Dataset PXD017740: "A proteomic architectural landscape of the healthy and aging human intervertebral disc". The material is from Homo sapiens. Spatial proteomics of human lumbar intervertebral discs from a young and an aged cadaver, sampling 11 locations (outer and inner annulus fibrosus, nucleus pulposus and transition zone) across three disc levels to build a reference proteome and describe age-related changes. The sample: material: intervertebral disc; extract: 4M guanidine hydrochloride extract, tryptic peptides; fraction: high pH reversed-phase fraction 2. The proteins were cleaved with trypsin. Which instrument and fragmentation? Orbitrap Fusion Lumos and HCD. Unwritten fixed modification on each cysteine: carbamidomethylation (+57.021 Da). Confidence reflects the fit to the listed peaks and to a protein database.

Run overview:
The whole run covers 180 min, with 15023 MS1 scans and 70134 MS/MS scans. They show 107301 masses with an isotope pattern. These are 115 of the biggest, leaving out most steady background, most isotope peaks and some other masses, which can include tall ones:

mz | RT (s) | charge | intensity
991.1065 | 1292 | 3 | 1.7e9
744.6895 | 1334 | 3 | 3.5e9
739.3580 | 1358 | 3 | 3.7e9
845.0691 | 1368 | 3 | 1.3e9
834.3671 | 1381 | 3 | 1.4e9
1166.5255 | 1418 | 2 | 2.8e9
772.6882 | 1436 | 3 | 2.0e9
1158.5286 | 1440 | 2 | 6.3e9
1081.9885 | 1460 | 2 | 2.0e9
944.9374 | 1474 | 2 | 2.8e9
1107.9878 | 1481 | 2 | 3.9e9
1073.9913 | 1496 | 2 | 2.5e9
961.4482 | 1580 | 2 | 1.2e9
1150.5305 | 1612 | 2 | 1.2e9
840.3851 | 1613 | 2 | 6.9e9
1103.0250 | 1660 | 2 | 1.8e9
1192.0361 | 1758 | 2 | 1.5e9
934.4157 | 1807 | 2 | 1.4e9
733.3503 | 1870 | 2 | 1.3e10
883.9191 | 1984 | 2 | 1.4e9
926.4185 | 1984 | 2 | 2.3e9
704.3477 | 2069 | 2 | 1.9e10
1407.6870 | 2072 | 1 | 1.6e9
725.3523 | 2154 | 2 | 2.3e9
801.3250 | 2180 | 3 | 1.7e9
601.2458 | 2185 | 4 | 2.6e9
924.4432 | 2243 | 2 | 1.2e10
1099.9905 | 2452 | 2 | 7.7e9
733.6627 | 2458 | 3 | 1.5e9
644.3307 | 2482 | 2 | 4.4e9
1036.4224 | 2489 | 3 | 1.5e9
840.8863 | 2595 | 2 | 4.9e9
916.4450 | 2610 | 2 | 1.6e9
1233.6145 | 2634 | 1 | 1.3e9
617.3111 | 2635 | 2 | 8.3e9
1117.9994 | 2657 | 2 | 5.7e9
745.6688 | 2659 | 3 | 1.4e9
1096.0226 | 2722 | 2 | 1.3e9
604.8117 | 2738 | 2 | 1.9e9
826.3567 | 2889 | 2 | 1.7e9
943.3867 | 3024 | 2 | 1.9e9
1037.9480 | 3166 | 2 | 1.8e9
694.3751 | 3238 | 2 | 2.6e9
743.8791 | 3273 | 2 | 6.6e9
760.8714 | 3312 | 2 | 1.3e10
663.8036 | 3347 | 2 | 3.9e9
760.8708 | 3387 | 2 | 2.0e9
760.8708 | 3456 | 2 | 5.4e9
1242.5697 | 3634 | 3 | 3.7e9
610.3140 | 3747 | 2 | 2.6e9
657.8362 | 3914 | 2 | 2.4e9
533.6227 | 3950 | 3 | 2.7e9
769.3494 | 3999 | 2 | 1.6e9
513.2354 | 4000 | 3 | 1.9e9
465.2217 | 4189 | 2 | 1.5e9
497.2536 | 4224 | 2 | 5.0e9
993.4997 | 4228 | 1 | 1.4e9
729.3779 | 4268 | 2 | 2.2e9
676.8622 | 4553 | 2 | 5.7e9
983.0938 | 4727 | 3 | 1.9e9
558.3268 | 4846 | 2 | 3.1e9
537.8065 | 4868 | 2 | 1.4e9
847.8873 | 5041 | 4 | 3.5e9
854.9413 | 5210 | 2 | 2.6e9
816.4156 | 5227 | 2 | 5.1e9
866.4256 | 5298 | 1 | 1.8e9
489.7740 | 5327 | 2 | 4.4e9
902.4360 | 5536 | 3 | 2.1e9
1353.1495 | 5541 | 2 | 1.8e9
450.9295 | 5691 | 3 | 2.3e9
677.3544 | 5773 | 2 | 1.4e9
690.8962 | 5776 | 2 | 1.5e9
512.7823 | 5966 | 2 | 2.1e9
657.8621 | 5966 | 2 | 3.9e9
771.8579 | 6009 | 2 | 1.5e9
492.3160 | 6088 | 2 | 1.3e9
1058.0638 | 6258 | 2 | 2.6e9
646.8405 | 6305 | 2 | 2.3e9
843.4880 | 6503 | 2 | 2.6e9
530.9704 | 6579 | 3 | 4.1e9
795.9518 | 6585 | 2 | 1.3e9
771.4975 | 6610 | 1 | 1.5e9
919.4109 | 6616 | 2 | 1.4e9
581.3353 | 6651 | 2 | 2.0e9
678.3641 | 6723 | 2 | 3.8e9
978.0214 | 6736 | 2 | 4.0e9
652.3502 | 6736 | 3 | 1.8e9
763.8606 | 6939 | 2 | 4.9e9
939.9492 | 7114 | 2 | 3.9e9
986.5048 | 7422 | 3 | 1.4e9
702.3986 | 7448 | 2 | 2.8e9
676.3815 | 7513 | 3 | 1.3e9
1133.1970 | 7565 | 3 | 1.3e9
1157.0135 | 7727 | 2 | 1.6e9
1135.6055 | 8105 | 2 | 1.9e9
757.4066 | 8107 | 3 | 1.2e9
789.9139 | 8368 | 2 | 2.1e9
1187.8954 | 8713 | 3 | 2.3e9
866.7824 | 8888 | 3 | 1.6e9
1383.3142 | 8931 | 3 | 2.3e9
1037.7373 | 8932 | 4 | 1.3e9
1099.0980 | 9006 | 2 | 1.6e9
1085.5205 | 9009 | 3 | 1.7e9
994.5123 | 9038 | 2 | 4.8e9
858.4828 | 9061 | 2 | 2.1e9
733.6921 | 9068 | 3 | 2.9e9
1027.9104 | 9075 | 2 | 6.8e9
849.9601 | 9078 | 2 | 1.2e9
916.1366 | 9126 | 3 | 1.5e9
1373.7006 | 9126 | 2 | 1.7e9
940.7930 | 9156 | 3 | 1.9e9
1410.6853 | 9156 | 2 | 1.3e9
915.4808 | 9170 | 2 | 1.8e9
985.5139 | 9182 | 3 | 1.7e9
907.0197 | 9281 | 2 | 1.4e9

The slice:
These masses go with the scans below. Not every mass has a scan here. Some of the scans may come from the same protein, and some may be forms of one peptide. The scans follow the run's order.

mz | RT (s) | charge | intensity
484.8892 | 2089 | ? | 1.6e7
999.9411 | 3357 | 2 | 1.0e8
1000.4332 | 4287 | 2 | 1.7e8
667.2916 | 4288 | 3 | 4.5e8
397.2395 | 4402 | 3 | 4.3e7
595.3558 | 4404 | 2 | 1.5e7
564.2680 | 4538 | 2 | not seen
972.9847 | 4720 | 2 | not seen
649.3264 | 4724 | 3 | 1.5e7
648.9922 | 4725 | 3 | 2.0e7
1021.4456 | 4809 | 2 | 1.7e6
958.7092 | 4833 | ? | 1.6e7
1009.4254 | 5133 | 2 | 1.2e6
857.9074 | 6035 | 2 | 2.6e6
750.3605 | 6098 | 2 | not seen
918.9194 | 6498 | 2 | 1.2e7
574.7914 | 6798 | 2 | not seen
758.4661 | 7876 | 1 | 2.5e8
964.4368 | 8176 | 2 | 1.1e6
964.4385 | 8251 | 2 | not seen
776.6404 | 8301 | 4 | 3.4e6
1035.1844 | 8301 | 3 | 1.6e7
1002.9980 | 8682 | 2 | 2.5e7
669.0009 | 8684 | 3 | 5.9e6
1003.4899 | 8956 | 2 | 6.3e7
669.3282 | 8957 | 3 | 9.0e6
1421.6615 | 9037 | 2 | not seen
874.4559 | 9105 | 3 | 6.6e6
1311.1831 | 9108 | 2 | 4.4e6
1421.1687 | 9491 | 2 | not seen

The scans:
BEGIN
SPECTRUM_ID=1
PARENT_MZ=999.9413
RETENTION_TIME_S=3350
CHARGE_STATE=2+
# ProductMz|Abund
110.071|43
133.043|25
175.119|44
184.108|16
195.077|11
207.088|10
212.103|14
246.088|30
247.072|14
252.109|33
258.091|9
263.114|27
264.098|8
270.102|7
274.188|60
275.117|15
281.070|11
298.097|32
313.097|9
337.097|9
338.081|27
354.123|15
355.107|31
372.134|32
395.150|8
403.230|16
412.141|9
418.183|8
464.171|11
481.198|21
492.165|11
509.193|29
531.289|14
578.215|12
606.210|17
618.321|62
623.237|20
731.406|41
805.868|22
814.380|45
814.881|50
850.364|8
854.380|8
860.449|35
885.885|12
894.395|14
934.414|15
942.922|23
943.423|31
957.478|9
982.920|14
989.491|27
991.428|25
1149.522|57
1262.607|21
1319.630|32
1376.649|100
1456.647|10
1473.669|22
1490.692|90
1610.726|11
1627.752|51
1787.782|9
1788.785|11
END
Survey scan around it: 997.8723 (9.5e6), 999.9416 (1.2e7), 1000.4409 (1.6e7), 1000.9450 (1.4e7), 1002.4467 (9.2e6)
Labelled peaks: y1 +R 175.119, y2 +V 274.188, y3 +E 403.230, y4 +Q 531.289, y5 +S 618.321, y6 +I 731.406, y7 +E 860.449, y8 +E 989.491, y9 +C 1149.522, y10 +L 1262.607, y11 +G 1319.630, y12 +G 1376.649, y13 +N 1490.692, y14 +H 1627.752, y14^2 814.380, y15 +C 1787.782, y15^2 894.395, y16^2 +P 942.922, b2 +NP 212.103, b3 +C 372.134, b4 +H 509.193, b5 +N 623.237, b8 +GGL 850.364, y13-NH3 1473.669, y14-NH3 1610.726, y14-NH3^2 805.868, y15-NH3^2 885.885, y16-NH3^2 934.414, b2-NH3 195.077, b3-H2O 354.123, b3-NH3 355.107, b4-NH3 492.165, b5-NH3 606.210, a2 184.108, a4 481.198, prec-NH3^2 991.428, int(HN) 252.109, int(PC) 258.091, int(CH-CO) 270.102, int(CH) 298.097, int(PCH) 395.150, int(CHN) 412.141, imm H 110.071, imm C(cam) 133.043, y14^2+i 814.881, y16^2+i 943.423, y15+i 1788.785
Proposed peptides: {"NPCHNGGLCEEISQEVR": 0.99}
From: Lactadherin (MFGE8, Q08431)

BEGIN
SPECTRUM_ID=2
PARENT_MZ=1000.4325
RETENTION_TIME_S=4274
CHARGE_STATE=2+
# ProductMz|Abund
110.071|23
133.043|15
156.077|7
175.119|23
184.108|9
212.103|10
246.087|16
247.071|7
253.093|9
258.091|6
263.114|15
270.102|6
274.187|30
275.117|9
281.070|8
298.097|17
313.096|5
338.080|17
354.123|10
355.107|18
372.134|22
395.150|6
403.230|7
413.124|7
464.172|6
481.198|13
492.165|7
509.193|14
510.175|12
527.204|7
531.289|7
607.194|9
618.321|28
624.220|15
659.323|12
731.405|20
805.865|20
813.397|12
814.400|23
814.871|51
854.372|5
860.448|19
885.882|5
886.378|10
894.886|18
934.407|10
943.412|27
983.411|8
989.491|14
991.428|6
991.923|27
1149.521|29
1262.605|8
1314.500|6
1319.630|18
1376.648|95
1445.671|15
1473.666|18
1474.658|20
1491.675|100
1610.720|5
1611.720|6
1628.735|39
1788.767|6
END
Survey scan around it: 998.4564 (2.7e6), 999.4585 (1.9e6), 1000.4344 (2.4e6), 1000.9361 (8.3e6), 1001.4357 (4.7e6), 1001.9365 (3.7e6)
Against scan 1, the neutral mass is about 0.98 Da heavier. The peaks in common include scan 1's y5, y6, y7, y8, y9, y10, y11 and y12. Moved by the same mass, divided by the ion's charge: that scan's b5 to 624.220, y13 to 1491.675, y14 to 1628.735, y14^2 to 814.871, y15 to 1788.767.
Labelled peaks: y1 +R 175.119, y2 +V 274.187, y3 +E 403.230, y4 +Q 531.289, y5 +S 618.321, y6 +I 731.405, y7 +E 860.448, y8 +E 989.491, y9 +C 1149.521, y10 +L 1262.605, y11 +G 1319.630, y12 +G 1376.648, y13 +N[Deamidated] 1491.675, y14 +H 1628.735, y14^2 814.871, y15 +C 1788.767, y15^2 894.886, y16^2 +P 943.412, b2 +NP 212.103, b3 +C 372.134, b4 +H 509.193, b5 +N[Deamidated] 624.220, y13-H2O 1473.666, y13-NH3 1474.658, y14-H2O 1610.720, y14-NH3 1611.720, y14-H2O^2 805.865, y15-H2O^2 885.882, y15-NH3^2 886.378, y16-H2O^2 934.407, b3-H2O 354.123, b3-NH3 355.107, b4-NH3 492.165, b5-NH3 607.194, a2 184.108, a4 481.198, prec-H2O^2 991.428, prec-NH3^2 991.923, int(HN[Deamidated]) 253.093, int(PC) 258.091, int(CH-CO) 270.102, int(CH) 298.097, int(PCH) 395.150, int(CHN[Deamidated]) 413.124, int(PCHN[Deamidated]) 510.175, imm H 110.071, imm C(cam) 133.043
Proposed peptides: {"NPCHN[Deamidated]GGLCEEISQEVR": 0.99}
From: Lactadherin (MFGE8, Q08431)

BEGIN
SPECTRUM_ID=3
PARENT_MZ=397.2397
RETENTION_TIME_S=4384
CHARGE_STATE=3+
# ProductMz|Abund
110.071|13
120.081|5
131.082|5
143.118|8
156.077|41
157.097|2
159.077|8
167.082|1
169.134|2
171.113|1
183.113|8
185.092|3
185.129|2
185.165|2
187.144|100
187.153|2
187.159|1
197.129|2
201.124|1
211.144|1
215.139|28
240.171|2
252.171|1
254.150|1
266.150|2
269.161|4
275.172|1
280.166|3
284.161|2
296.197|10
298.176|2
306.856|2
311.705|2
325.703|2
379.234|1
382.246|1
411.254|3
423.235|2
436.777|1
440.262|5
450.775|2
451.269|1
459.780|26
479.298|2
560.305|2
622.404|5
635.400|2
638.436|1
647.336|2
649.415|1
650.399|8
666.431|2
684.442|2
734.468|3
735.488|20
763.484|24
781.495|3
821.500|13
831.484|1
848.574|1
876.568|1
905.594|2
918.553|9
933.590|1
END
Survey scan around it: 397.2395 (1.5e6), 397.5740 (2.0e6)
Labelled peaks: y4 440.262, b2 +AL 185.129, b9 821.500, b10 +P 918.553, y4-NH3 423.235
Proposed peptides: {"ALLAPGLNAPPR": 0.90}
From: Leukocyte receptor cluster member 9 (LENG9, Q96B70)

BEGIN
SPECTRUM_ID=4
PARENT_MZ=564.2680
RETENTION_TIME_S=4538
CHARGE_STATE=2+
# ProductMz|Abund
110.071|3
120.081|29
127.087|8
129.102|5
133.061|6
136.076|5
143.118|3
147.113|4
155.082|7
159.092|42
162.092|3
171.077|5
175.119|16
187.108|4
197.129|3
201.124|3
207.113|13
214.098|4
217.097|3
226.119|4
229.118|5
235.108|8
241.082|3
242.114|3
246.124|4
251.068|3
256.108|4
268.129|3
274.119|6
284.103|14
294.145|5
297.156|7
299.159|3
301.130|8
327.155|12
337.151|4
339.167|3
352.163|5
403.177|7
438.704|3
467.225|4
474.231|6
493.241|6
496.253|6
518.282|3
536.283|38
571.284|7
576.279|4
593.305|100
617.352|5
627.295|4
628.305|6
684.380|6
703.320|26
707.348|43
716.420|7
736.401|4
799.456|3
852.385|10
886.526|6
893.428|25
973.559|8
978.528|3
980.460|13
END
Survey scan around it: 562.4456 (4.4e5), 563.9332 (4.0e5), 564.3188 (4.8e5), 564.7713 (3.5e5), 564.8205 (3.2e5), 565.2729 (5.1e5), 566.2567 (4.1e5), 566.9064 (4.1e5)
Labelled peaks: y1 +R 175.119, y4 +SYA 496.253, y5 +P 593.305, y5^2 297.156, y6 +N 707.348, y7 +W 893.428, y8 +S 980.460, b2 +FS 235.108, y5-NH3 576.279, y7-NH3^2 438.704, b2-H2O 217.097, b3-H2O 403.177, a2 207.113, int(SW-CO) 246.124, int(SW-H2O) 256.108, int(SW) 274.119, int(WN) 301.130, imm F 120.081, imm Y 136.076, imm W 159.092
Proposed peptides: {"FSWNPSYAR": 0.99}
From: Lactadherin (MFGE8, Q08431)

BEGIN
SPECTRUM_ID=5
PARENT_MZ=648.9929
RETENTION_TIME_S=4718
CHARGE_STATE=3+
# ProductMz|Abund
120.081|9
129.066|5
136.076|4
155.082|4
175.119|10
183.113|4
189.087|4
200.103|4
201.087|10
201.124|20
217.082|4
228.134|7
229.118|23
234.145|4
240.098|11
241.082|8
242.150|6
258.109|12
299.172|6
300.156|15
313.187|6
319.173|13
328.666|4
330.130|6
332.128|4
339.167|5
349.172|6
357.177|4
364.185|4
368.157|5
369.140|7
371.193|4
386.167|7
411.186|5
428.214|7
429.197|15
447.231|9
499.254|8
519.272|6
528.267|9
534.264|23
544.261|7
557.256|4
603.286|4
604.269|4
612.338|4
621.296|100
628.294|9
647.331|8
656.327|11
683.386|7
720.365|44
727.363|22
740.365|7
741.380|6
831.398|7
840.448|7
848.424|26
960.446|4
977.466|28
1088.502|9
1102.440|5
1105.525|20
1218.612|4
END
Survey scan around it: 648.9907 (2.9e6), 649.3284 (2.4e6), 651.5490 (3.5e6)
Labelled peaks: y1 +R 175.119, y3 +GS 319.173, y4 +Q 447.231, y5 +S 534.264, y6 +S 621.296, y7 +V 720.365, y8 +Q 848.424, y9 +E 977.466, y10 +Q 1105.525, y11 +I 1218.612, b2 +VE 229.118, b3 +A 300.156, b4 +E 429.197, b5 +V 528.267, b6 +Q 656.327, b7 +A 727.363, b8 +I 840.448, y6-H2O 603.286, y6-NH3 604.269, y8-NH3 831.398, y9-NH3 960.446, y10-NH3 1088.502, y10-H2O^2 544.261, b4-H2O 411.186, a2 201.124, int(QA) 200.103, int(EA) 201.087, int(VQ) 228.134, int(QE-H2O) 240.098, int(IQ) 242.150, int(QE) 258.109, int(VQA) 299.172, int(QAI) 313.187, int(EAE) 330.130, int(EVQ-H2O) 339.167, int(EVQ) 357.177, int(QEQ-H2O) 368.157, int(IQE) 371.193, int(QEQ) 386.167, int(AEVQ) 428.214, int(IQEQ) 499.254
Proposed peptides: {"VEAEVQAIQEQVSSQGSR": 0.99}
From: EMILIN-3 (EMILIN3, Q9NT22)

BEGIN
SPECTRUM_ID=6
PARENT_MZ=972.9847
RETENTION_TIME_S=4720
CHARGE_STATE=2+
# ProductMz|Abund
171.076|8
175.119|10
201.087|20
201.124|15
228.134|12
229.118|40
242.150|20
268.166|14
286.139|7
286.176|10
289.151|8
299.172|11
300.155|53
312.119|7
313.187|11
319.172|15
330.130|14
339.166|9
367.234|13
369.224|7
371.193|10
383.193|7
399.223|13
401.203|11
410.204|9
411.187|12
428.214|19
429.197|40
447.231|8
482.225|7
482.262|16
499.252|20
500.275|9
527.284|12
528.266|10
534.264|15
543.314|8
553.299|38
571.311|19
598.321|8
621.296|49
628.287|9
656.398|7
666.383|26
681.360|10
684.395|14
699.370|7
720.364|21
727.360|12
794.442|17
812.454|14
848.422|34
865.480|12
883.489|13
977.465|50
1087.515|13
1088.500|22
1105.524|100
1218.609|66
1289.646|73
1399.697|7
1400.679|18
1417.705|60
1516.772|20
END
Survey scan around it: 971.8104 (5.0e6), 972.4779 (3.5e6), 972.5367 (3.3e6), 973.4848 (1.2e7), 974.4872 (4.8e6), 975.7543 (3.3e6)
Same neutral mass as scan 5, at another charge and at about the same time. Recurring here: scan 5's y4, y5, y6, y7, y8, y9, y10 and y11.
Labelled peaks: y1 +R 175.119, y3 +GS 319.172, y4 +Q 447.231, y5 +S 534.264, y6 +S 621.296, y7 +V 720.364, y8 +Q 848.422, y9 +E 977.465, y10 +Q 1105.524, y11 +I 1218.609, y12 +A 1289.646, y13 +Q 1417.705, y14 +V 1516.772, b2 +VE 229.118, b3 +A 300.155, b4 +E 429.197, b5 +V 528.266, b7 +QA 727.360, y10-H2O 1087.515, y10-NH3 1088.500, y13-H2O 1399.697, y13-NH3 1400.679, b4-H2O 411.187, a2 201.124, a4 401.203, a5 500.275, a7 699.370, int(EA) 201.087, int(VQ) 228.134, int(IQ) 242.150, int(VQA) 299.172, int(EAE-H2O) 312.119, int(QAI) 313.187, int(EAE) 330.130, int(IQE) 371.193, int(AEVQ) 428.214, int(IQEQ) 499.252
Proposed peptides: {"VEAEVQAIQEQVSSQGSR": 0.99}
From: EMILIN-3 (EMILIN3, Q9NT22)

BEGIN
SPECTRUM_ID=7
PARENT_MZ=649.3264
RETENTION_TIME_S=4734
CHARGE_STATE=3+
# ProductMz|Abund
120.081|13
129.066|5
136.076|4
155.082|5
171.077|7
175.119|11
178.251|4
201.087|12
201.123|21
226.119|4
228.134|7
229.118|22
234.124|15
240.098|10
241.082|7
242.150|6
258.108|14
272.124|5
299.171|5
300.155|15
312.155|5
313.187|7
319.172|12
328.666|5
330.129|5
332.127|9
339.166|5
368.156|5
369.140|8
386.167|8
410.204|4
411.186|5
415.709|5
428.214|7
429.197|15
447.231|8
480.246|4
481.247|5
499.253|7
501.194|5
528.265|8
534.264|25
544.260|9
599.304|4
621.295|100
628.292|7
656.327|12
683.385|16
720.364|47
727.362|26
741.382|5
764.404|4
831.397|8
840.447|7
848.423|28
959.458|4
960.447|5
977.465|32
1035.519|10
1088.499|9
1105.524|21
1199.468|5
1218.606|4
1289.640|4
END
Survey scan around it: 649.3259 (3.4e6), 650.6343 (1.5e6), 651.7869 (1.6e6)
Labelled peaks: y1 +R 175.119, y3 +GS 319.172, y4 +Q 447.231, y5 +S 534.264, y6 +S 621.295, y7 +V 720.364, y8 +Q 848.423, y9 +E 977.465, y10 +Q 1105.524, y11 +I 1218.606, y12 +A 1289.640, b2 +VE 229.118, b3 +A 300.155, b4 +E 429.197, b5 +V 528.265, b6 +Q 656.327, b7 +A 727.362, b8 +I 840.447, y8-NH3 831.397, y8-H2O^2 415.709, y9-H2O 959.458, y9-NH3 960.447, y10-NH3 1088.499, y10-H2O^2 544.260, b4-H2O 411.186, a2 201.123, int(EA) 201.087, int(VQ) 228.134, int(QE-H2O) 240.098, int(IQ) 242.150, int(QE) 258.108, int(VQA) 299.171, int(QAI) 313.187, int(EAE) 330.129, int(QEQ-H2O) 368.156, int(QEQ) 386.167, int(AEVQ) 428.214, int(IQEQ) 499.253
Proposed peptides: {"VEAEVQAIQEQVSSQGSR isolated at M+1": 0.99}
From: EMILIN-3 (EMILIN3, Q9NT22)

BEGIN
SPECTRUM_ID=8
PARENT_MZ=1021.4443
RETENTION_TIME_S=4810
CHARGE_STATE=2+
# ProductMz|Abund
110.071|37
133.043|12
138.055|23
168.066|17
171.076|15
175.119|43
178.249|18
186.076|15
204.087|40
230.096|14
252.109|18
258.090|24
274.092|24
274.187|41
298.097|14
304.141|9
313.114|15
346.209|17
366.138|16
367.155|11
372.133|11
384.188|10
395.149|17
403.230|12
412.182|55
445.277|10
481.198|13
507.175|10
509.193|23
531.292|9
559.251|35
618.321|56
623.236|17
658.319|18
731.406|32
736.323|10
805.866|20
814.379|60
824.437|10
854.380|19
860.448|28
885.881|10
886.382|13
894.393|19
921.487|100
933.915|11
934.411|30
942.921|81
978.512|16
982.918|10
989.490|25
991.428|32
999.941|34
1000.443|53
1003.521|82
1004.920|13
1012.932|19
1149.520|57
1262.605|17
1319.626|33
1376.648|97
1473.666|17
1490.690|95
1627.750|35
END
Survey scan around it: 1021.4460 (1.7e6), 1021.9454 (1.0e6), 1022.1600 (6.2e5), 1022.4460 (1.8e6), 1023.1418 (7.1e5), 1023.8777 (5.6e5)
Against scan 1, this peptide measures about 43.01 Da heavier. Shared peaks include that scan's y10, y11, y12, y13, y14, y14^2, y15^2 and y16^2.
Labelled peaks: y1 +R 175.119, y2 +V 274.187, y3 +E 403.230, y4 +Q 531.292, y5 +S 618.321, y6 +I 731.406, y7 +E 860.448, y8 +E 989.490, y9 +C 1149.520, y10 +L 1262.605, y11 +G 1319.626, y12 +G 1376.648, y13 +N 1490.690, y14 +H 1627.750, y14^2 814.379, y15^2 +C 894.393, y16^2 +P 942.921, y13-NH3 1473.666, y14-NH3^2 805.866, y15-NH3^2 885.881, y16-H2O^2 933.915, y16-NH3^2 934.411, prec-NH3^2 1012.932, int(PC-CO) 230.096, int(HN) 252.109, int(PC) 258.090, int(CH) 298.097, int(PCH) 395.149, int(PCHN) 509.193, int(PCHNGG) 623.236, imm H 110.071, imm C(cam) 133.043, y15-NH3^2+i 886.382
Proposed peptides: {"[Carbamyl]-NPCHNGGLCEEISQEVR": 0.90}
From: Lactadherin (MFGE8, Q08431)

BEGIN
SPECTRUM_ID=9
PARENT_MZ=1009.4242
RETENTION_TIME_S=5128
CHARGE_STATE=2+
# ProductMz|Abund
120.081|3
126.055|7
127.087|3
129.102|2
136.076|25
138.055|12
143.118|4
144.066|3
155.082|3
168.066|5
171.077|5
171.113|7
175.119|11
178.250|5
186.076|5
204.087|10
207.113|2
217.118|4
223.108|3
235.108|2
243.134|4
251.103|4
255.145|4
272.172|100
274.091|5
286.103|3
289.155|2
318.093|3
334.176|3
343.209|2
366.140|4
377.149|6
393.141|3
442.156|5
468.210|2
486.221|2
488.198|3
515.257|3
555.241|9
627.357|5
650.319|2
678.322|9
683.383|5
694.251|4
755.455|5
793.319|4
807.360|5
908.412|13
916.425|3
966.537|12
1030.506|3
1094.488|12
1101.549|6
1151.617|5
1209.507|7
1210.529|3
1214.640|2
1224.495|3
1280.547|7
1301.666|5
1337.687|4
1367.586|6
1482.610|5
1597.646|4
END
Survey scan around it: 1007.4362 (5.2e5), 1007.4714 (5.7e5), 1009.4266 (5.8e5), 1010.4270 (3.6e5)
Labelled peaks: y1 +R 175.119, y2 +P 272.172, y4 +QD 515.257, y5 +Y 678.322, y6 +E 807.360, y7 +T 908.412, y8 +W 1094.488, y9 +N[Deamidated] 1209.507, y10 +A 1280.547, y11 +S 1367.586, y12 +D 1482.610, y13 +N[Deamidated] 1597.646, b2 +VA 171.113, b3 +Y 334.176, y2-NH3 255.145, a2 143.118, int(AY-CO) 207.113, int(YS-CO) 223.108, int(AY) 235.108, int(YS) 251.103, int(SN[Deamidated]D) 318.093, imm Y 136.076
Proposed peptides: {"VAYSN[Deamidated]DSAN[Deamidated]WTEYQDPR": 0.99}
From: Lactadherin (MFGE8, Q08431)

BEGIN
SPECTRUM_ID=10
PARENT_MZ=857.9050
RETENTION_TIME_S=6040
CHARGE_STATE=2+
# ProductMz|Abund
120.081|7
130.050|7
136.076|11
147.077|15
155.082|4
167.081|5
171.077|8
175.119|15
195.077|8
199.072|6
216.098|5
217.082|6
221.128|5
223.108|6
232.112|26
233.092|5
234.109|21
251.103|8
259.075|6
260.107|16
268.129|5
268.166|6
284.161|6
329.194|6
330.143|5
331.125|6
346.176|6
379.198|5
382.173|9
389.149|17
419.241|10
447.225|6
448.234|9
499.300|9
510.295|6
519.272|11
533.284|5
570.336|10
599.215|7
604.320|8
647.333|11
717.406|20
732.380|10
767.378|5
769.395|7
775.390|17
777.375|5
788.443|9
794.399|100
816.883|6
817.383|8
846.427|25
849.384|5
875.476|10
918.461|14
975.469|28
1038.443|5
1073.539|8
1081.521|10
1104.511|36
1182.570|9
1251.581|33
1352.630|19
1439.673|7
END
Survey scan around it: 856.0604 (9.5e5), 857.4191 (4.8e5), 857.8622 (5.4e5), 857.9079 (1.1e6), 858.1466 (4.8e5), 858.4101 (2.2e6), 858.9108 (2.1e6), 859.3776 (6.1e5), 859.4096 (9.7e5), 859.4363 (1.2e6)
Labelled peaks: y1 +Q 147.077, y2 +S 234.109, y8 817.383, b2 +CV 260.107, b3 +E 389.149, b7 769.395, y1-NH3 130.050, y2-H2O 216.098, y2-NH3 217.082, y3-H2O 330.143, y3-NH3 331.125, a2 232.112
Proposed peptides: {"CVEPLGLENGNIANSQ": 0.90}
From: Lactadherin (MFGE8, Q08431)

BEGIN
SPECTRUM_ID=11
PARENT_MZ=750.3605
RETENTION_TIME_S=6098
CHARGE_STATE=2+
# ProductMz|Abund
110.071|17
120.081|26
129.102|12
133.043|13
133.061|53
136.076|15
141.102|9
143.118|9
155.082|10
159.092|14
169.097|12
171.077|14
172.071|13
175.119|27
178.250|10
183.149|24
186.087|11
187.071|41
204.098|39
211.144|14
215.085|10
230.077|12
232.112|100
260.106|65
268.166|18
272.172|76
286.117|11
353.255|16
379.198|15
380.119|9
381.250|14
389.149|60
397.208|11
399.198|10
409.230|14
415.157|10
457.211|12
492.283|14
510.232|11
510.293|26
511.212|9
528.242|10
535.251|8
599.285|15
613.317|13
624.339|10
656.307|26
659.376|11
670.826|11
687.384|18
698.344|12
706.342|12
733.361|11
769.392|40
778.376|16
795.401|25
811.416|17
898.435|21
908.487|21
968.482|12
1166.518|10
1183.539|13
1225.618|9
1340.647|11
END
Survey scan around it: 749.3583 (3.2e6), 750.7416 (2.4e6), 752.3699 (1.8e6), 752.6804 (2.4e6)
Relative to scan 10, this peptide measures about 215.09 Da lighter. Shared peaks include scan 10's b2, b3 and b7.
Labelled peaks: y1 +N 133.061, y2 +A 204.098, b2 +CV 260.106, b3 +E 389.149, b5 +PL 599.285, b6 +G 656.307, b7 +L 769.392, b8 +E 898.435, b11 +NGN 1183.539, y2-H2O 186.087, y2-NH3 187.071, b11-NH3 1166.518, a1 133.043, a2 232.112, int(PLG) 268.166, int(NGN) 286.117, int(PLGL) 381.250, int(EPLG) 397.208, int(NGNI) 399.198, int(ENGN) 415.157, int(PLGLE) 510.293, int(PLGLEN) 624.339
Proposed peptides: {"CVEPLGLENGNIAN": 0.99}
From: Lactadherin (MFGE8, Q08431)

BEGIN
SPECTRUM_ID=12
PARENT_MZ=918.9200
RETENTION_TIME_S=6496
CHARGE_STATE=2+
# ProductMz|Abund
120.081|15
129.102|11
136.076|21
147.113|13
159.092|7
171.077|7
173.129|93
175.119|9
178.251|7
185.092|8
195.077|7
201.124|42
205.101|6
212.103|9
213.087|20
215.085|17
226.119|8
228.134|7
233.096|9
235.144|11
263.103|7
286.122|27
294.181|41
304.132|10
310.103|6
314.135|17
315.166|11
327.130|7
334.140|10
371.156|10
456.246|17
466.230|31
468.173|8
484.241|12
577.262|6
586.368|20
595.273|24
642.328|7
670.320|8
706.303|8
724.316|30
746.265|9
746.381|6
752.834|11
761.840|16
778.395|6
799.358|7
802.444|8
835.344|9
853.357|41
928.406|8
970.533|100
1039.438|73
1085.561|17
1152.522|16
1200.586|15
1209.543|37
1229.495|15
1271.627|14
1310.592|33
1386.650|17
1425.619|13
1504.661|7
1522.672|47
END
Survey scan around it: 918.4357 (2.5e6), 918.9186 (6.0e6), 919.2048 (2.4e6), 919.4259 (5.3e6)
Labelled peaks: y1 +R 175.119, y5 586.368, y7 +TD 802.444, y9 +PA 970.533, y10 +D 1085.561, y11 +D 1200.586, y12 +A 1271.627, y13 +D 1386.650, b2 +MT 233.096, b3 +A 304.132, b2-H2O 215.085, b3-H2O 286.122, a2 205.101, int(AFD) 334.140, imm F 120.081
Proposed peptides: {"MTAFDADDPATDNALLR": 0.90}
From: Cadherin-13 (CDH13, P55290)

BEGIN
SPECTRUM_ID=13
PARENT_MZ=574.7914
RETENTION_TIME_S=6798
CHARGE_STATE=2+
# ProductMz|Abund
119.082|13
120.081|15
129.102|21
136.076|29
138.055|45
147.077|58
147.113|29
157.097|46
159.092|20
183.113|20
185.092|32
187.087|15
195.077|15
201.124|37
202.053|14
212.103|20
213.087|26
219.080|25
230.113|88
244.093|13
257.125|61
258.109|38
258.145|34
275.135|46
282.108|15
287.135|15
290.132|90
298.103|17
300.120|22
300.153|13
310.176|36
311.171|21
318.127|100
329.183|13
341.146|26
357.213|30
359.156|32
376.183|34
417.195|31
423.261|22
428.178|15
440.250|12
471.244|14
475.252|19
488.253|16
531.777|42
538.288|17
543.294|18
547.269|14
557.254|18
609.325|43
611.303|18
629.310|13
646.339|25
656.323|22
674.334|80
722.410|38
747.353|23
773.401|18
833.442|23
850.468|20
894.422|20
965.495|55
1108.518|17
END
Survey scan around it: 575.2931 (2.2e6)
Labelled peaks: y2 +GA 147.077, y3 +Q 275.135, y4 +T 376.183, y5 +V 475.252, b2 +MW 318.127, b3 +V 417.195, b6 +TGV 674.334, b7 +V 773.401, y3-H2O 257.125, y3-NH3 258.109, y4-NH3 359.156, b2-H2O 300.120, b5-H2O 557.254, b6-H2O 656.323, a2 290.132, a6 646.339, int(VTG) 258.145, int(TQG) 287.135, int(VTQ-H2O) 311.171, int(VTQ) 329.183, int(VTGV) 357.213, imm W 159.092
Proposed peptides: {"MWVTGVVTQGA": 0.99}
From: Lactadherin (MFGE8, Q08431)

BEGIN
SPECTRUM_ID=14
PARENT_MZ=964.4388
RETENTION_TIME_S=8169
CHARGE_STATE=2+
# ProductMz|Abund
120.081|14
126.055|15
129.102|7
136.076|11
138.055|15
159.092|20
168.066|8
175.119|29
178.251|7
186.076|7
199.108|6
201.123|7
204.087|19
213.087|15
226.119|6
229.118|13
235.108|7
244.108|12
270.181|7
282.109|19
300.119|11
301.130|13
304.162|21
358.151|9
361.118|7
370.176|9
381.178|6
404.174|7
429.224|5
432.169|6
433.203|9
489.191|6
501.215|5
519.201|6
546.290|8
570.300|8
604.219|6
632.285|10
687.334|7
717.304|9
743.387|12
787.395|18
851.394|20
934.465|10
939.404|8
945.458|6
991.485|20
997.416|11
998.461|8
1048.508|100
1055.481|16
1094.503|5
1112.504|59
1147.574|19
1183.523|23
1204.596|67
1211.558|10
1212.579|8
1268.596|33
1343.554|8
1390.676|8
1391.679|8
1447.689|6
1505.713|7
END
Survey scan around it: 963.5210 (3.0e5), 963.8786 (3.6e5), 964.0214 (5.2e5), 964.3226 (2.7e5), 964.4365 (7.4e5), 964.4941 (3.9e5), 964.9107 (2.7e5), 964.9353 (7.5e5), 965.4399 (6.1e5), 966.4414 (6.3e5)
Labelled peaks: y1 +R 175.119, y2 +E 304.162, y3 +E 433.203, y4 +L 546.290, y7 +GTM[Oxidation] 851.394, y8 +F 998.461, y9 +G 1055.481, y10 +G 1112.504, y12 +GV 1268.596, b2 +LD 229.118, b7 717.304, y7-CH4SO 787.395, y8-CH4SO 934.465, y9-CH4SO 991.485, y10-CH4SO 1048.508, y10-H2O 1094.503, y11-CH4SO 1147.574, y12-CH4SO 1204.596, y13-CH4SO 1390.676, y14-CH4SO 1447.689, a2 201.123, int(GGW) 301.130, int(GGWG) 358.151, int(DMGG) 361.118, int(MGGW) 432.169, imm F 120.081, imm W 159.092, y13-CH4SO+i 1391.679
Proposed peptides: {"LDMGGWGVGGFGTM[Oxidation]LEER": 0.99}
From: EMILIN-3 (EMILIN3, Q9NT22)

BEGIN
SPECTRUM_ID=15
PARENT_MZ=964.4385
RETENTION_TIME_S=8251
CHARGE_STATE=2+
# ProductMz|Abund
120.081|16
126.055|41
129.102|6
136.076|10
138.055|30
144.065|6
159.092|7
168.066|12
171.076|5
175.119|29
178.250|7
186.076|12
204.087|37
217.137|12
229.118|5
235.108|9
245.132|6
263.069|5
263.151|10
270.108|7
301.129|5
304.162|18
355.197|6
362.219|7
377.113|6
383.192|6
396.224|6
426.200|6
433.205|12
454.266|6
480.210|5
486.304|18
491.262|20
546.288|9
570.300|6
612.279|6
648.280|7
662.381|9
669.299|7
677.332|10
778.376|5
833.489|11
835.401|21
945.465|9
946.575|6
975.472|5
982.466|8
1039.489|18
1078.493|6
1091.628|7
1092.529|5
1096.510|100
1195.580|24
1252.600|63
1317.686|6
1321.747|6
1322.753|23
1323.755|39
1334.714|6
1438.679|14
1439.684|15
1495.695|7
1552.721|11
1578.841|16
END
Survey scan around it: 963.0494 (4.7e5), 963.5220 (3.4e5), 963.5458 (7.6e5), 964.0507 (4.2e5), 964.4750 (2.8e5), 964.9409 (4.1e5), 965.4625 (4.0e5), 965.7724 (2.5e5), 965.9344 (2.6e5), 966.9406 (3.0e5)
The same precursor as scan 14. A modification may sit on another residue here, which would move the fragments between the two sites. Shared peaks include that scan's b2, y1, y2, y3 and y4.
Labelled peaks: y1 +R 175.119, y2 +E 304.162, y3 +E 433.205, y4 +L 546.288, y5 +M 677.332, y6 +T 778.376, y7 +G 835.401, y8 +F 982.466, y9 +G 1039.489, y10 +G 1096.510, y11 +V 1195.580, y12 +G 1252.600, y13 +W 1438.679, y15 +GG 1552.721, b2 +LD 229.118, y10-H2O 1078.493, b5-CH4SO 426.200, b6-CH4SO 612.279, b7-CH4SO 669.299, int(ML-CO) 217.137, int(ML) 245.132, int(DM[Oxidation]) 263.069, int(GGW) 301.129, int(DM[Oxidation]GG) 377.113, imm F 120.081, imm W 159.092, y13+i 1439.684
Proposed peptides: {"LDM[Oxidation]GGWGVGGFGTMLEER": 0.99}
From: EMILIN-3 (EMILIN3, Q9NT22)

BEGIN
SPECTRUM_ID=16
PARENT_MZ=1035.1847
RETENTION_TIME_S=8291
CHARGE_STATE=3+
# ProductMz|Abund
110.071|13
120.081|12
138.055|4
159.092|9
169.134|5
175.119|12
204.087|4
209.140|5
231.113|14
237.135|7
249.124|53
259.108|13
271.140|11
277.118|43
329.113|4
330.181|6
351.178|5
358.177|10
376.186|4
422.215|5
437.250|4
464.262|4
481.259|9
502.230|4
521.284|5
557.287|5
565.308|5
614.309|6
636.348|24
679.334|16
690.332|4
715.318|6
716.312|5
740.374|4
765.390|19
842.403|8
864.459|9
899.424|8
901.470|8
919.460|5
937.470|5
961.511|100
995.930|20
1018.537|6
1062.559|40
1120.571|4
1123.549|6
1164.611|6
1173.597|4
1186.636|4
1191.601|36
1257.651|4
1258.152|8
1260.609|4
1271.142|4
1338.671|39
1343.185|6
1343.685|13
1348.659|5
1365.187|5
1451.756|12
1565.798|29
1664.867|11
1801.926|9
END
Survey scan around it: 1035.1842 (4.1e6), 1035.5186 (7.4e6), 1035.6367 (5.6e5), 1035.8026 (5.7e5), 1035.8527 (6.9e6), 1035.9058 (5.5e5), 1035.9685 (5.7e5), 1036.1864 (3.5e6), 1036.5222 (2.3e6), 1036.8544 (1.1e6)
Labelled peaks: -
Proposed peptides: no confident match

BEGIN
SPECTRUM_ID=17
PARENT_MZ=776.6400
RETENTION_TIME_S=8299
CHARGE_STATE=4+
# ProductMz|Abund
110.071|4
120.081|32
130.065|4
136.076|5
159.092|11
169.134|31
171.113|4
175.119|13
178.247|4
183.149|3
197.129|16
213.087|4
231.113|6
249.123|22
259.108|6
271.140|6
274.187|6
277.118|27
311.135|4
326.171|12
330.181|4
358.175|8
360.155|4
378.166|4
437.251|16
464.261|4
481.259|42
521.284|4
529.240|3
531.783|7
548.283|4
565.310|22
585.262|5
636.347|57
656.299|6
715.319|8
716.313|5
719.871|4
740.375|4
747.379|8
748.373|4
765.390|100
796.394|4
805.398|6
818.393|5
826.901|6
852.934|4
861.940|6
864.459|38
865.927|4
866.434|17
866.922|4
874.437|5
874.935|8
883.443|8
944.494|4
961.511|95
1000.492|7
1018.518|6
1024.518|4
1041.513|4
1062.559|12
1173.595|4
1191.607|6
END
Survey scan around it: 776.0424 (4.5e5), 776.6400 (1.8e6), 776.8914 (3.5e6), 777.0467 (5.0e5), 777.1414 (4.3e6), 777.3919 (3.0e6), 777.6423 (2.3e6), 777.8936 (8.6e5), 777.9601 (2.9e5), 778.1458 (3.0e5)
Labelled peaks: y1 +R 175.119, y2 +V 274.187, y3 +Y 437.251, y4 +Q 565.310, y5 +A 636.347, y6 +E 765.390, y7 +V 864.459, y8 +P 961.511, y8^2 481.259, y9 +T 1062.559, y9^2 531.783, y10 +E 1191.607, b2 +EF 277.118, b14^2 826.901, b15^2 +L 883.443, y4-NH3 548.283, y10-H2O 1173.595, b2-H2O 259.108, b3-H2O 358.175, b5-H2O 529.240, b6-H2O 715.319, b14-NH3^2 818.393, b15-H2O^2 874.437, b15-NH3^2 874.935, a2 249.123, int(PV-CO) 169.134, int(AV) 171.113, int(PV) 197.129, int(VGN) 271.140, int(PVE) 326.171, int(FET-H2O) 360.155, int(FET) 378.166, int(HVNL) 464.261, imm H 110.071, imm F 120.081, imm Y 136.076, imm W 159.092
Proposed peptides: {"EFVGNWNK[Carbamyl]NAVHVNLFETPVEAQYVR": 0.80, "another sequence or form": 0.20}
From: Lactadherin (MFGE8, Q08431), if the peptide is right

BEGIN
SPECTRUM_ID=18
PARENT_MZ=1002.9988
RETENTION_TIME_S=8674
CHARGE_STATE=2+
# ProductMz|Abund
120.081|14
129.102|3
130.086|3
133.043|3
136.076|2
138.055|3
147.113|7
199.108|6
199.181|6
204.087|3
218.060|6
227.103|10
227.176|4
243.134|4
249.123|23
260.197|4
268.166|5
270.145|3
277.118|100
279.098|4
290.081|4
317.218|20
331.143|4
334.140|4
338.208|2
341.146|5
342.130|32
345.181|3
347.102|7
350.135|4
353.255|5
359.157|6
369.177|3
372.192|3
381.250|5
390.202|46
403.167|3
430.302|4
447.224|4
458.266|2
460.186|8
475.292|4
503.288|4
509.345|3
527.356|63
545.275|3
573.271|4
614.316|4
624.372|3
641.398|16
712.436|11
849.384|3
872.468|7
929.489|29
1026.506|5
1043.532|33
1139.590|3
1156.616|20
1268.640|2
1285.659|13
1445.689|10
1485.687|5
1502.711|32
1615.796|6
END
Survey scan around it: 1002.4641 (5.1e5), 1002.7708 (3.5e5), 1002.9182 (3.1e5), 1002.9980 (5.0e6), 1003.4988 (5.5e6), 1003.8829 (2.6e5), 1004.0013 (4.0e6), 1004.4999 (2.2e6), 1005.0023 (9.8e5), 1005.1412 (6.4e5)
Labelled peaks: y1 +K 147.113, y2 +L 260.197, y3 +G 317.218, y4 +L 430.302, y5 +P 527.356, y6 +N 641.398, y7 +A 712.436, y8 +C 872.468, y9 +G 929.489, y10 +N 1043.532, y11 +L 1156.616, y12 +E 1285.659, y13 +C 1445.689, y14 +G 1502.711, y15 +L 1615.796, b2 +FE 277.118, b3 +L 390.202, b4 +L 503.288, b7 +GCE 849.384, y1-H2O 129.102, y1-NH3 130.086, y6-NH3 624.372, y10-NH3 1026.506, y11-NH3 1139.590, y12-NH3 1268.640, y14-NH3 1485.687, b3-H2O 372.192, a2 249.123, a4 475.292, int(LL-CO) 199.181, int(GC) 218.060, int(LL) 227.176, int(EL) 243.134, int(PLG) 268.166, int(CE) 290.081, int(LGC) 331.143, int(GCE) 347.102, int(PLGL) 381.250, int(CEL) 403.167, int(LGCE) 460.186, imm F 120.081, imm C(cam) 133.043
Proposed peptides: {"FELLGCELNGCANPLGLK": 0.99}
From: Lactadherin (MFGE8, Q08431)

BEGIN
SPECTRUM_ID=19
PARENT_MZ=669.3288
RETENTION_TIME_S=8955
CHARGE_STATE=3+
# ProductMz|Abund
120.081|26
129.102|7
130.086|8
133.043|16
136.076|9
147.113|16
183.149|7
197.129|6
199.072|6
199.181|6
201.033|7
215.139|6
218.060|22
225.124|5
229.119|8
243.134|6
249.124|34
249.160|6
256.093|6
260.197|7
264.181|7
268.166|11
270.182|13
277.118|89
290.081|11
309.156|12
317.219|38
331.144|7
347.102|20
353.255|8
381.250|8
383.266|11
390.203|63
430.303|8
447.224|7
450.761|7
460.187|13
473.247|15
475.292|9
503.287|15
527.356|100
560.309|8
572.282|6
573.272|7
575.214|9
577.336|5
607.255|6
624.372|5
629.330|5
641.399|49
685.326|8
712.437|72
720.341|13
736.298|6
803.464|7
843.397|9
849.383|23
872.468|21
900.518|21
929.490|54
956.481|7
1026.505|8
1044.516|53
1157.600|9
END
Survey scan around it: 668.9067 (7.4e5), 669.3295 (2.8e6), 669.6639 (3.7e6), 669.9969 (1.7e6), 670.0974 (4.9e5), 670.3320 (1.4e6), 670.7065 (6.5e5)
Relative to scan 18, the neutral mass is about 0.98 Da heavier. Shared peaks include that scan's y2, y3, y4, y5, y6, y7, y8 and y9. Moved by the same mass: scan 18's y10 to 1044.516, y11 to 1157.600.
Labelled peaks: y1 +K 147.113, y2 +L 260.197, y3 +G 317.219, y4 +L 430.303, y5 +P 527.356, y5^2 264.181, y6 +N 641.399, y7 +A 712.437, y8 +C 872.468, y9 +G 929.490, y10 +N[Deamidated] 1044.516, y11 +L 1157.600, b2 +FE 277.118, b3 +L 390.203, b4 +L 503.287, b5 +G 560.309, b6 +C 720.341, b7 +E 849.383, y1-H2O 129.102, y1-NH3 130.086, y6-NH3 624.372, a2 249.124, a4 475.292, int(EL-CO) 215.139, int(GC) 218.060, int(EL-H2O) 225.124, int(LN[Deamidated]) 229.119, int(EL) 243.134, int(PLG) 268.166, int(CE) 290.081, int(LGC) 331.144, int(GCE) 347.102, int(PLGL) 381.250, int(LGCE) 460.187, imm F 120.081, imm C(cam) 133.043
Proposed peptides: {"FELLGCELN[Deamidated]GCANPLGLK": 0.99}
From: Lactadherin (MFGE8, Q08431)

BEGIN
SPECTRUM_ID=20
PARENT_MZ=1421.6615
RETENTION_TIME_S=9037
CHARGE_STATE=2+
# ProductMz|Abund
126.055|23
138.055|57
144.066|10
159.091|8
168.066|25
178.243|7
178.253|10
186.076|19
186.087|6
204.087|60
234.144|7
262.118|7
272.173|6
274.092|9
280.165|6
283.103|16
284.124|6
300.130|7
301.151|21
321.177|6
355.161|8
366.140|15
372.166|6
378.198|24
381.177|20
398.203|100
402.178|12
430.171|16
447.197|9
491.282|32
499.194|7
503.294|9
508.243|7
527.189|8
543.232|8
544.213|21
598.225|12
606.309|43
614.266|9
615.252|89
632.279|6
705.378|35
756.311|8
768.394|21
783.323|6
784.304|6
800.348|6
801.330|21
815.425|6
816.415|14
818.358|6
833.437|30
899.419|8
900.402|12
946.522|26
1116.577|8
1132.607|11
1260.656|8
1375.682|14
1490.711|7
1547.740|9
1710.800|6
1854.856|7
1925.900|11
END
Labelled peaks: y2 +SK 234.144, y3 +S 321.177, y4 +G 378.198, y5 +L 491.282, y6 +D 606.309, y7 +V 705.378, y8 +Q 833.437, y9 +L 946.522, y10 +W 1132.607, y11 +Q 1260.656, y12 +D 1375.682, y13 +N[Deamidated] 1490.711, y14 +G 1547.740, y15 +Y 1710.800, y16^2 +S 899.419, y17 +G 1854.856, y18 +A 1925.900, b2 +QG 186.087, b3 +N 300.130, b4 +F 447.197, b6 +NA 632.279, b7 +W 818.358, y8-H2O 815.425, y8-NH3 816.415, b3-NH3 283.103, b4-NH3 430.171, b5-H2O 543.232, b5-NH3 544.213, b6-H2O 614.266, b6-NH3 615.252, b7-H2O 800.348, b7-NH3 801.330, b8-NH3 900.402, int(NF) 262.118, int(NAW) 372.166, imm W 159.091
Proposed peptides: {"QGNFNAWVAGSYGN[Deamidated]DQWLQVDLGSSK": 0.99}
From: Lactadherin (MFGE8, Q08431)

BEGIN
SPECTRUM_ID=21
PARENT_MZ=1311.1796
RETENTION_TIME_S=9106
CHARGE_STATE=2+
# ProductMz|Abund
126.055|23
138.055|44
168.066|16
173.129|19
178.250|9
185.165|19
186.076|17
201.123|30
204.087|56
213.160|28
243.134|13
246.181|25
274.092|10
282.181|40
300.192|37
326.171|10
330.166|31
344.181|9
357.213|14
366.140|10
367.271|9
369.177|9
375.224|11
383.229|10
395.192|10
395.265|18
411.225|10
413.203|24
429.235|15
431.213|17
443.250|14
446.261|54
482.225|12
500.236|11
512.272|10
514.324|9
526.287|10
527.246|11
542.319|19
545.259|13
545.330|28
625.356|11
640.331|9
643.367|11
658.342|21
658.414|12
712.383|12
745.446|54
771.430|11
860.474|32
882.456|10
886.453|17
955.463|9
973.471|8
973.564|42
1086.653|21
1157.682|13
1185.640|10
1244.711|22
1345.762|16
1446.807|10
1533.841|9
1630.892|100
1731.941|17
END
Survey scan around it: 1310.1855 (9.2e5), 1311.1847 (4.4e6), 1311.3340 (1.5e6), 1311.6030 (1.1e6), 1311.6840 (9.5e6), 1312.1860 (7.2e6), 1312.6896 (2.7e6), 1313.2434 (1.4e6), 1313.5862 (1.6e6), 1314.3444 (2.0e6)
Labelled peaks: y2 +VK 246.181, y3 +E 375.224, y4 +A 446.261, y5 +V 545.330, y6 +L 658.414, y7 +S 745.446, y8 +D 860.474, y9 +L 973.564, y11 +AI 1157.682, y12 +S 1244.711, y13 +T 1345.762, y14 +T 1446.807, y15 +S 1533.841, y16 +P 1630.892, y17 +T 1731.941, b2 +LV 213.160, b3 +S 300.192, b5 +LE 542.319, b6 +T 643.367, y3-H2O 357.213, y4-NH3 429.235, b3-H2O 282.181, b4-H2O 395.265, b6-H2O 625.356, b7-H2O 712.383, b9-H2O 973.471, a2 185.165, a5 514.324, int(SL-CO) 173.129, int(SL) 201.123, int(LE) 243.134, int(LET-H2O) 326.171, int(SLE) 330.166, int(LET) 344.181, int(SLET) 431.213, int(PSTTSA) 545.259
Proposed peptides: {"LVSLETSCTPSTTSAILDSLVAEVK": 0.99}
From: EMILIN-3 (EMILIN3, Q9NT22)

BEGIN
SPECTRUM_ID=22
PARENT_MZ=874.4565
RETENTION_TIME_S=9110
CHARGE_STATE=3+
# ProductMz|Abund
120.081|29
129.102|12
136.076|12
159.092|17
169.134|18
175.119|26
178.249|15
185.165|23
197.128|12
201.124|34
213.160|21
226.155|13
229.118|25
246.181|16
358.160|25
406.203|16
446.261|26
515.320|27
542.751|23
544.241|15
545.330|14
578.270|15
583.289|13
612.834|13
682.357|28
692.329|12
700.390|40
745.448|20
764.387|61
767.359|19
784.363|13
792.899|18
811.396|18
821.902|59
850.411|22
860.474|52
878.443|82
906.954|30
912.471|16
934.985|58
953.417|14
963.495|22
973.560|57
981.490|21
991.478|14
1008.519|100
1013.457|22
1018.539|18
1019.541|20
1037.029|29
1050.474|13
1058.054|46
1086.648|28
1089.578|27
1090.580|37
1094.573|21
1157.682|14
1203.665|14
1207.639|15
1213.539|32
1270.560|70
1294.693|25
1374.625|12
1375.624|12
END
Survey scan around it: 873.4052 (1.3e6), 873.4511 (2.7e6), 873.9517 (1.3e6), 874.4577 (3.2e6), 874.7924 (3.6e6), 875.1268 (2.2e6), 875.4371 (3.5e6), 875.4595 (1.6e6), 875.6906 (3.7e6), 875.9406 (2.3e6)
The same neutral mass as scan 21, at another charge and at about the same time. Recurring here: scan 21's b2, y2, y4, y5, y7, y8, y9 and y11.
Labelled peaks: y2 +VK 246.181, y4 +AE 446.261, y5 +V 545.330, y7 +SL 745.448, y8 +D 860.474, y9 +L 973.560, y10 +I 1086.648, y11 +A 1157.682, b2 +LV 213.160, b9 991.478, y1-H2O 129.102, y19-NH3^2 981.490, a2 185.165
Proposed peptides: {"LVSLETSCTPSTTSAILDSLVAEVK": 0.90}
From: EMILIN-3 (EMILIN3, Q9NT22)

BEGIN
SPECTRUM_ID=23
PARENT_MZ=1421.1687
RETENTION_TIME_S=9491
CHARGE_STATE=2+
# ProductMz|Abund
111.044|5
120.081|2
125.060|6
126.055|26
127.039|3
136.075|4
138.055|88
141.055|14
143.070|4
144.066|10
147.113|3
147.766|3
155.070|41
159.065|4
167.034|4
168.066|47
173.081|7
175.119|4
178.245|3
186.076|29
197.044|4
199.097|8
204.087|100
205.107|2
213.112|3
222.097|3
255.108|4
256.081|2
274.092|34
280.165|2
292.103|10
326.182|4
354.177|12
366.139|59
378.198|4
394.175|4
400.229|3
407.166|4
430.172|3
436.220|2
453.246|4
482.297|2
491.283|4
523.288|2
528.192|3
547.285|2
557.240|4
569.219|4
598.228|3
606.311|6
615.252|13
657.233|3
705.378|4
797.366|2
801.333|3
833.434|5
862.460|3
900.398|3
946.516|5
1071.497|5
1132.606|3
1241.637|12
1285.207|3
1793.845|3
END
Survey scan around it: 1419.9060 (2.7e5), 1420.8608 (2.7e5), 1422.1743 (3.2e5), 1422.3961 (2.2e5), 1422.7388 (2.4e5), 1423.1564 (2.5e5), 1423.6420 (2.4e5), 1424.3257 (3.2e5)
Relative to scan 20, the neutral mass is about 0.99 Da lighter. Shared peaks include scan 20's y4, y5, y6, y7, y8, y9 and y10.
Labelled peaks: y1 +K 147.113, y4 +GSS 378.198, y5 +L 491.283, y6 +D 606.311, y7 +V 705.378, y8 +Q 833.434, y9 +L 946.516, y10 +W 1132.606, b4-NH3 430.172, b6-NH3 615.252, b7-NH3 801.333, b8-NH3 900.398, imm F 120.081, imm Y 136.075
Proposed peptides: {"QGNFNAWVAGSYGNDQWLQVDLGSSK": 0.90}
From: Lactadherin (MFGE8, Q08431)

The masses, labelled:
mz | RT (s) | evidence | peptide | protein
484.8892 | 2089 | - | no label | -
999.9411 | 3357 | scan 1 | NPCHNGGLCEEISQEVR | MFGE8
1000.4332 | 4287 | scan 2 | NPCHN[Deamidated]GGLCEEISQEVR | MFGE8
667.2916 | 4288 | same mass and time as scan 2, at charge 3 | NPCHN[Deamidated]GGLCEEISQEVR | MFGE8
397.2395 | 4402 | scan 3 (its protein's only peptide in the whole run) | ALLAPGLNAPPR | LENG9 (rests on one peptide)
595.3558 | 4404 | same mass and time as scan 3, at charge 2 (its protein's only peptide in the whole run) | ALLAPGLNAPPR | LENG9 (rests on one peptide)
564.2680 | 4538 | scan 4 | FSWNPSYAR | MFGE8
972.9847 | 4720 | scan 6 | VEAEVQAIQEQVSSQGSR | EMILIN3
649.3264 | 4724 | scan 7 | VEAEVQAIQEQVSSQGSR isolated at M+1 | EMILIN3
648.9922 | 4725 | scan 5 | VEAEVQAIQEQVSSQGSR | EMILIN3
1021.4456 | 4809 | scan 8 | [Carbamyl]-NPCHNGGLCEEISQEVR | MFGE8
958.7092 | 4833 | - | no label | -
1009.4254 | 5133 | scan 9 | VAYSN[Deamidated]DSAN[Deamidated]WTEYQDPR | MFGE8
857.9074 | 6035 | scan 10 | CVEPLGLENGNIANSQ | MFGE8
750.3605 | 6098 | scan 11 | CVEPLGLENGNIAN | MFGE8
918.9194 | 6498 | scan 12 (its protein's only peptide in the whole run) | MTAFDADDPATDNALLR | CDH13 (rests on one peptide)
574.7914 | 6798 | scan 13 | MWVTGVVTQGA | MFGE8
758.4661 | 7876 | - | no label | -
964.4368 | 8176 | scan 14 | LDMGGWGVGGFGTM[Oxidation]LEER | EMILIN3
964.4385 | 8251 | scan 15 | LDM[Oxidation]GGWGVGGFGTMLEER | EMILIN3
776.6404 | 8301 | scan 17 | EFVGNWNK[Carbamyl]NAVHVNLFETPVEAQYVR (uncertain) | MFGE8, if the peptide is right
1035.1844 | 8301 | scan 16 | no label | -
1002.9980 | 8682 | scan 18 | FELLGCELNGCANPLGLK | MFGE8
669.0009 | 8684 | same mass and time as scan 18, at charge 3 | FELLGCELNGCANPLGLK | MFGE8
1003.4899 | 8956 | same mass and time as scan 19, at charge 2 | FELLGCELN[Deamidated]GCANPLGLK | MFGE8
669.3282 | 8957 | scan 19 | FELLGCELN[Deamidated]GCANPLGLK | MFGE8
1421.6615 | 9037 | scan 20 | QGNFNAWVAGSYGN[Deamidated]DQWLQVDLGSSK | MFGE8
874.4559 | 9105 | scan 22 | LVSLETSCTPSTTSAILDSLVAEVK | EMILIN3
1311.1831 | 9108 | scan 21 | LVSLETSCTPSTTSAILDSLVAEVK | EMILIN3
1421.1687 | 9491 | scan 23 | QGNFNAWVAGSYGNDQWLQVDLGSSK | MFGE8

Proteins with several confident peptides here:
- Scans 1, 2, 4, 8, 9, 10, 11, 13, 18, 19, 20 and 23: 8 peptides of Lactadherin (MFGE8, Q08431). These scans cover residues 30-46, 70-85, 136-146, 220-237, 260-268, 272-297 and 321-337 of its 387 residues. Scan 17 may belong here too.
- Scans 5, 6, 7, 14, 15, 21 and 22: 3 peptides of EMILIN-3 (EMILIN3, Q9NT22). These scans cover residues 456-473, 514-538 and 626-643 of its 766 residues.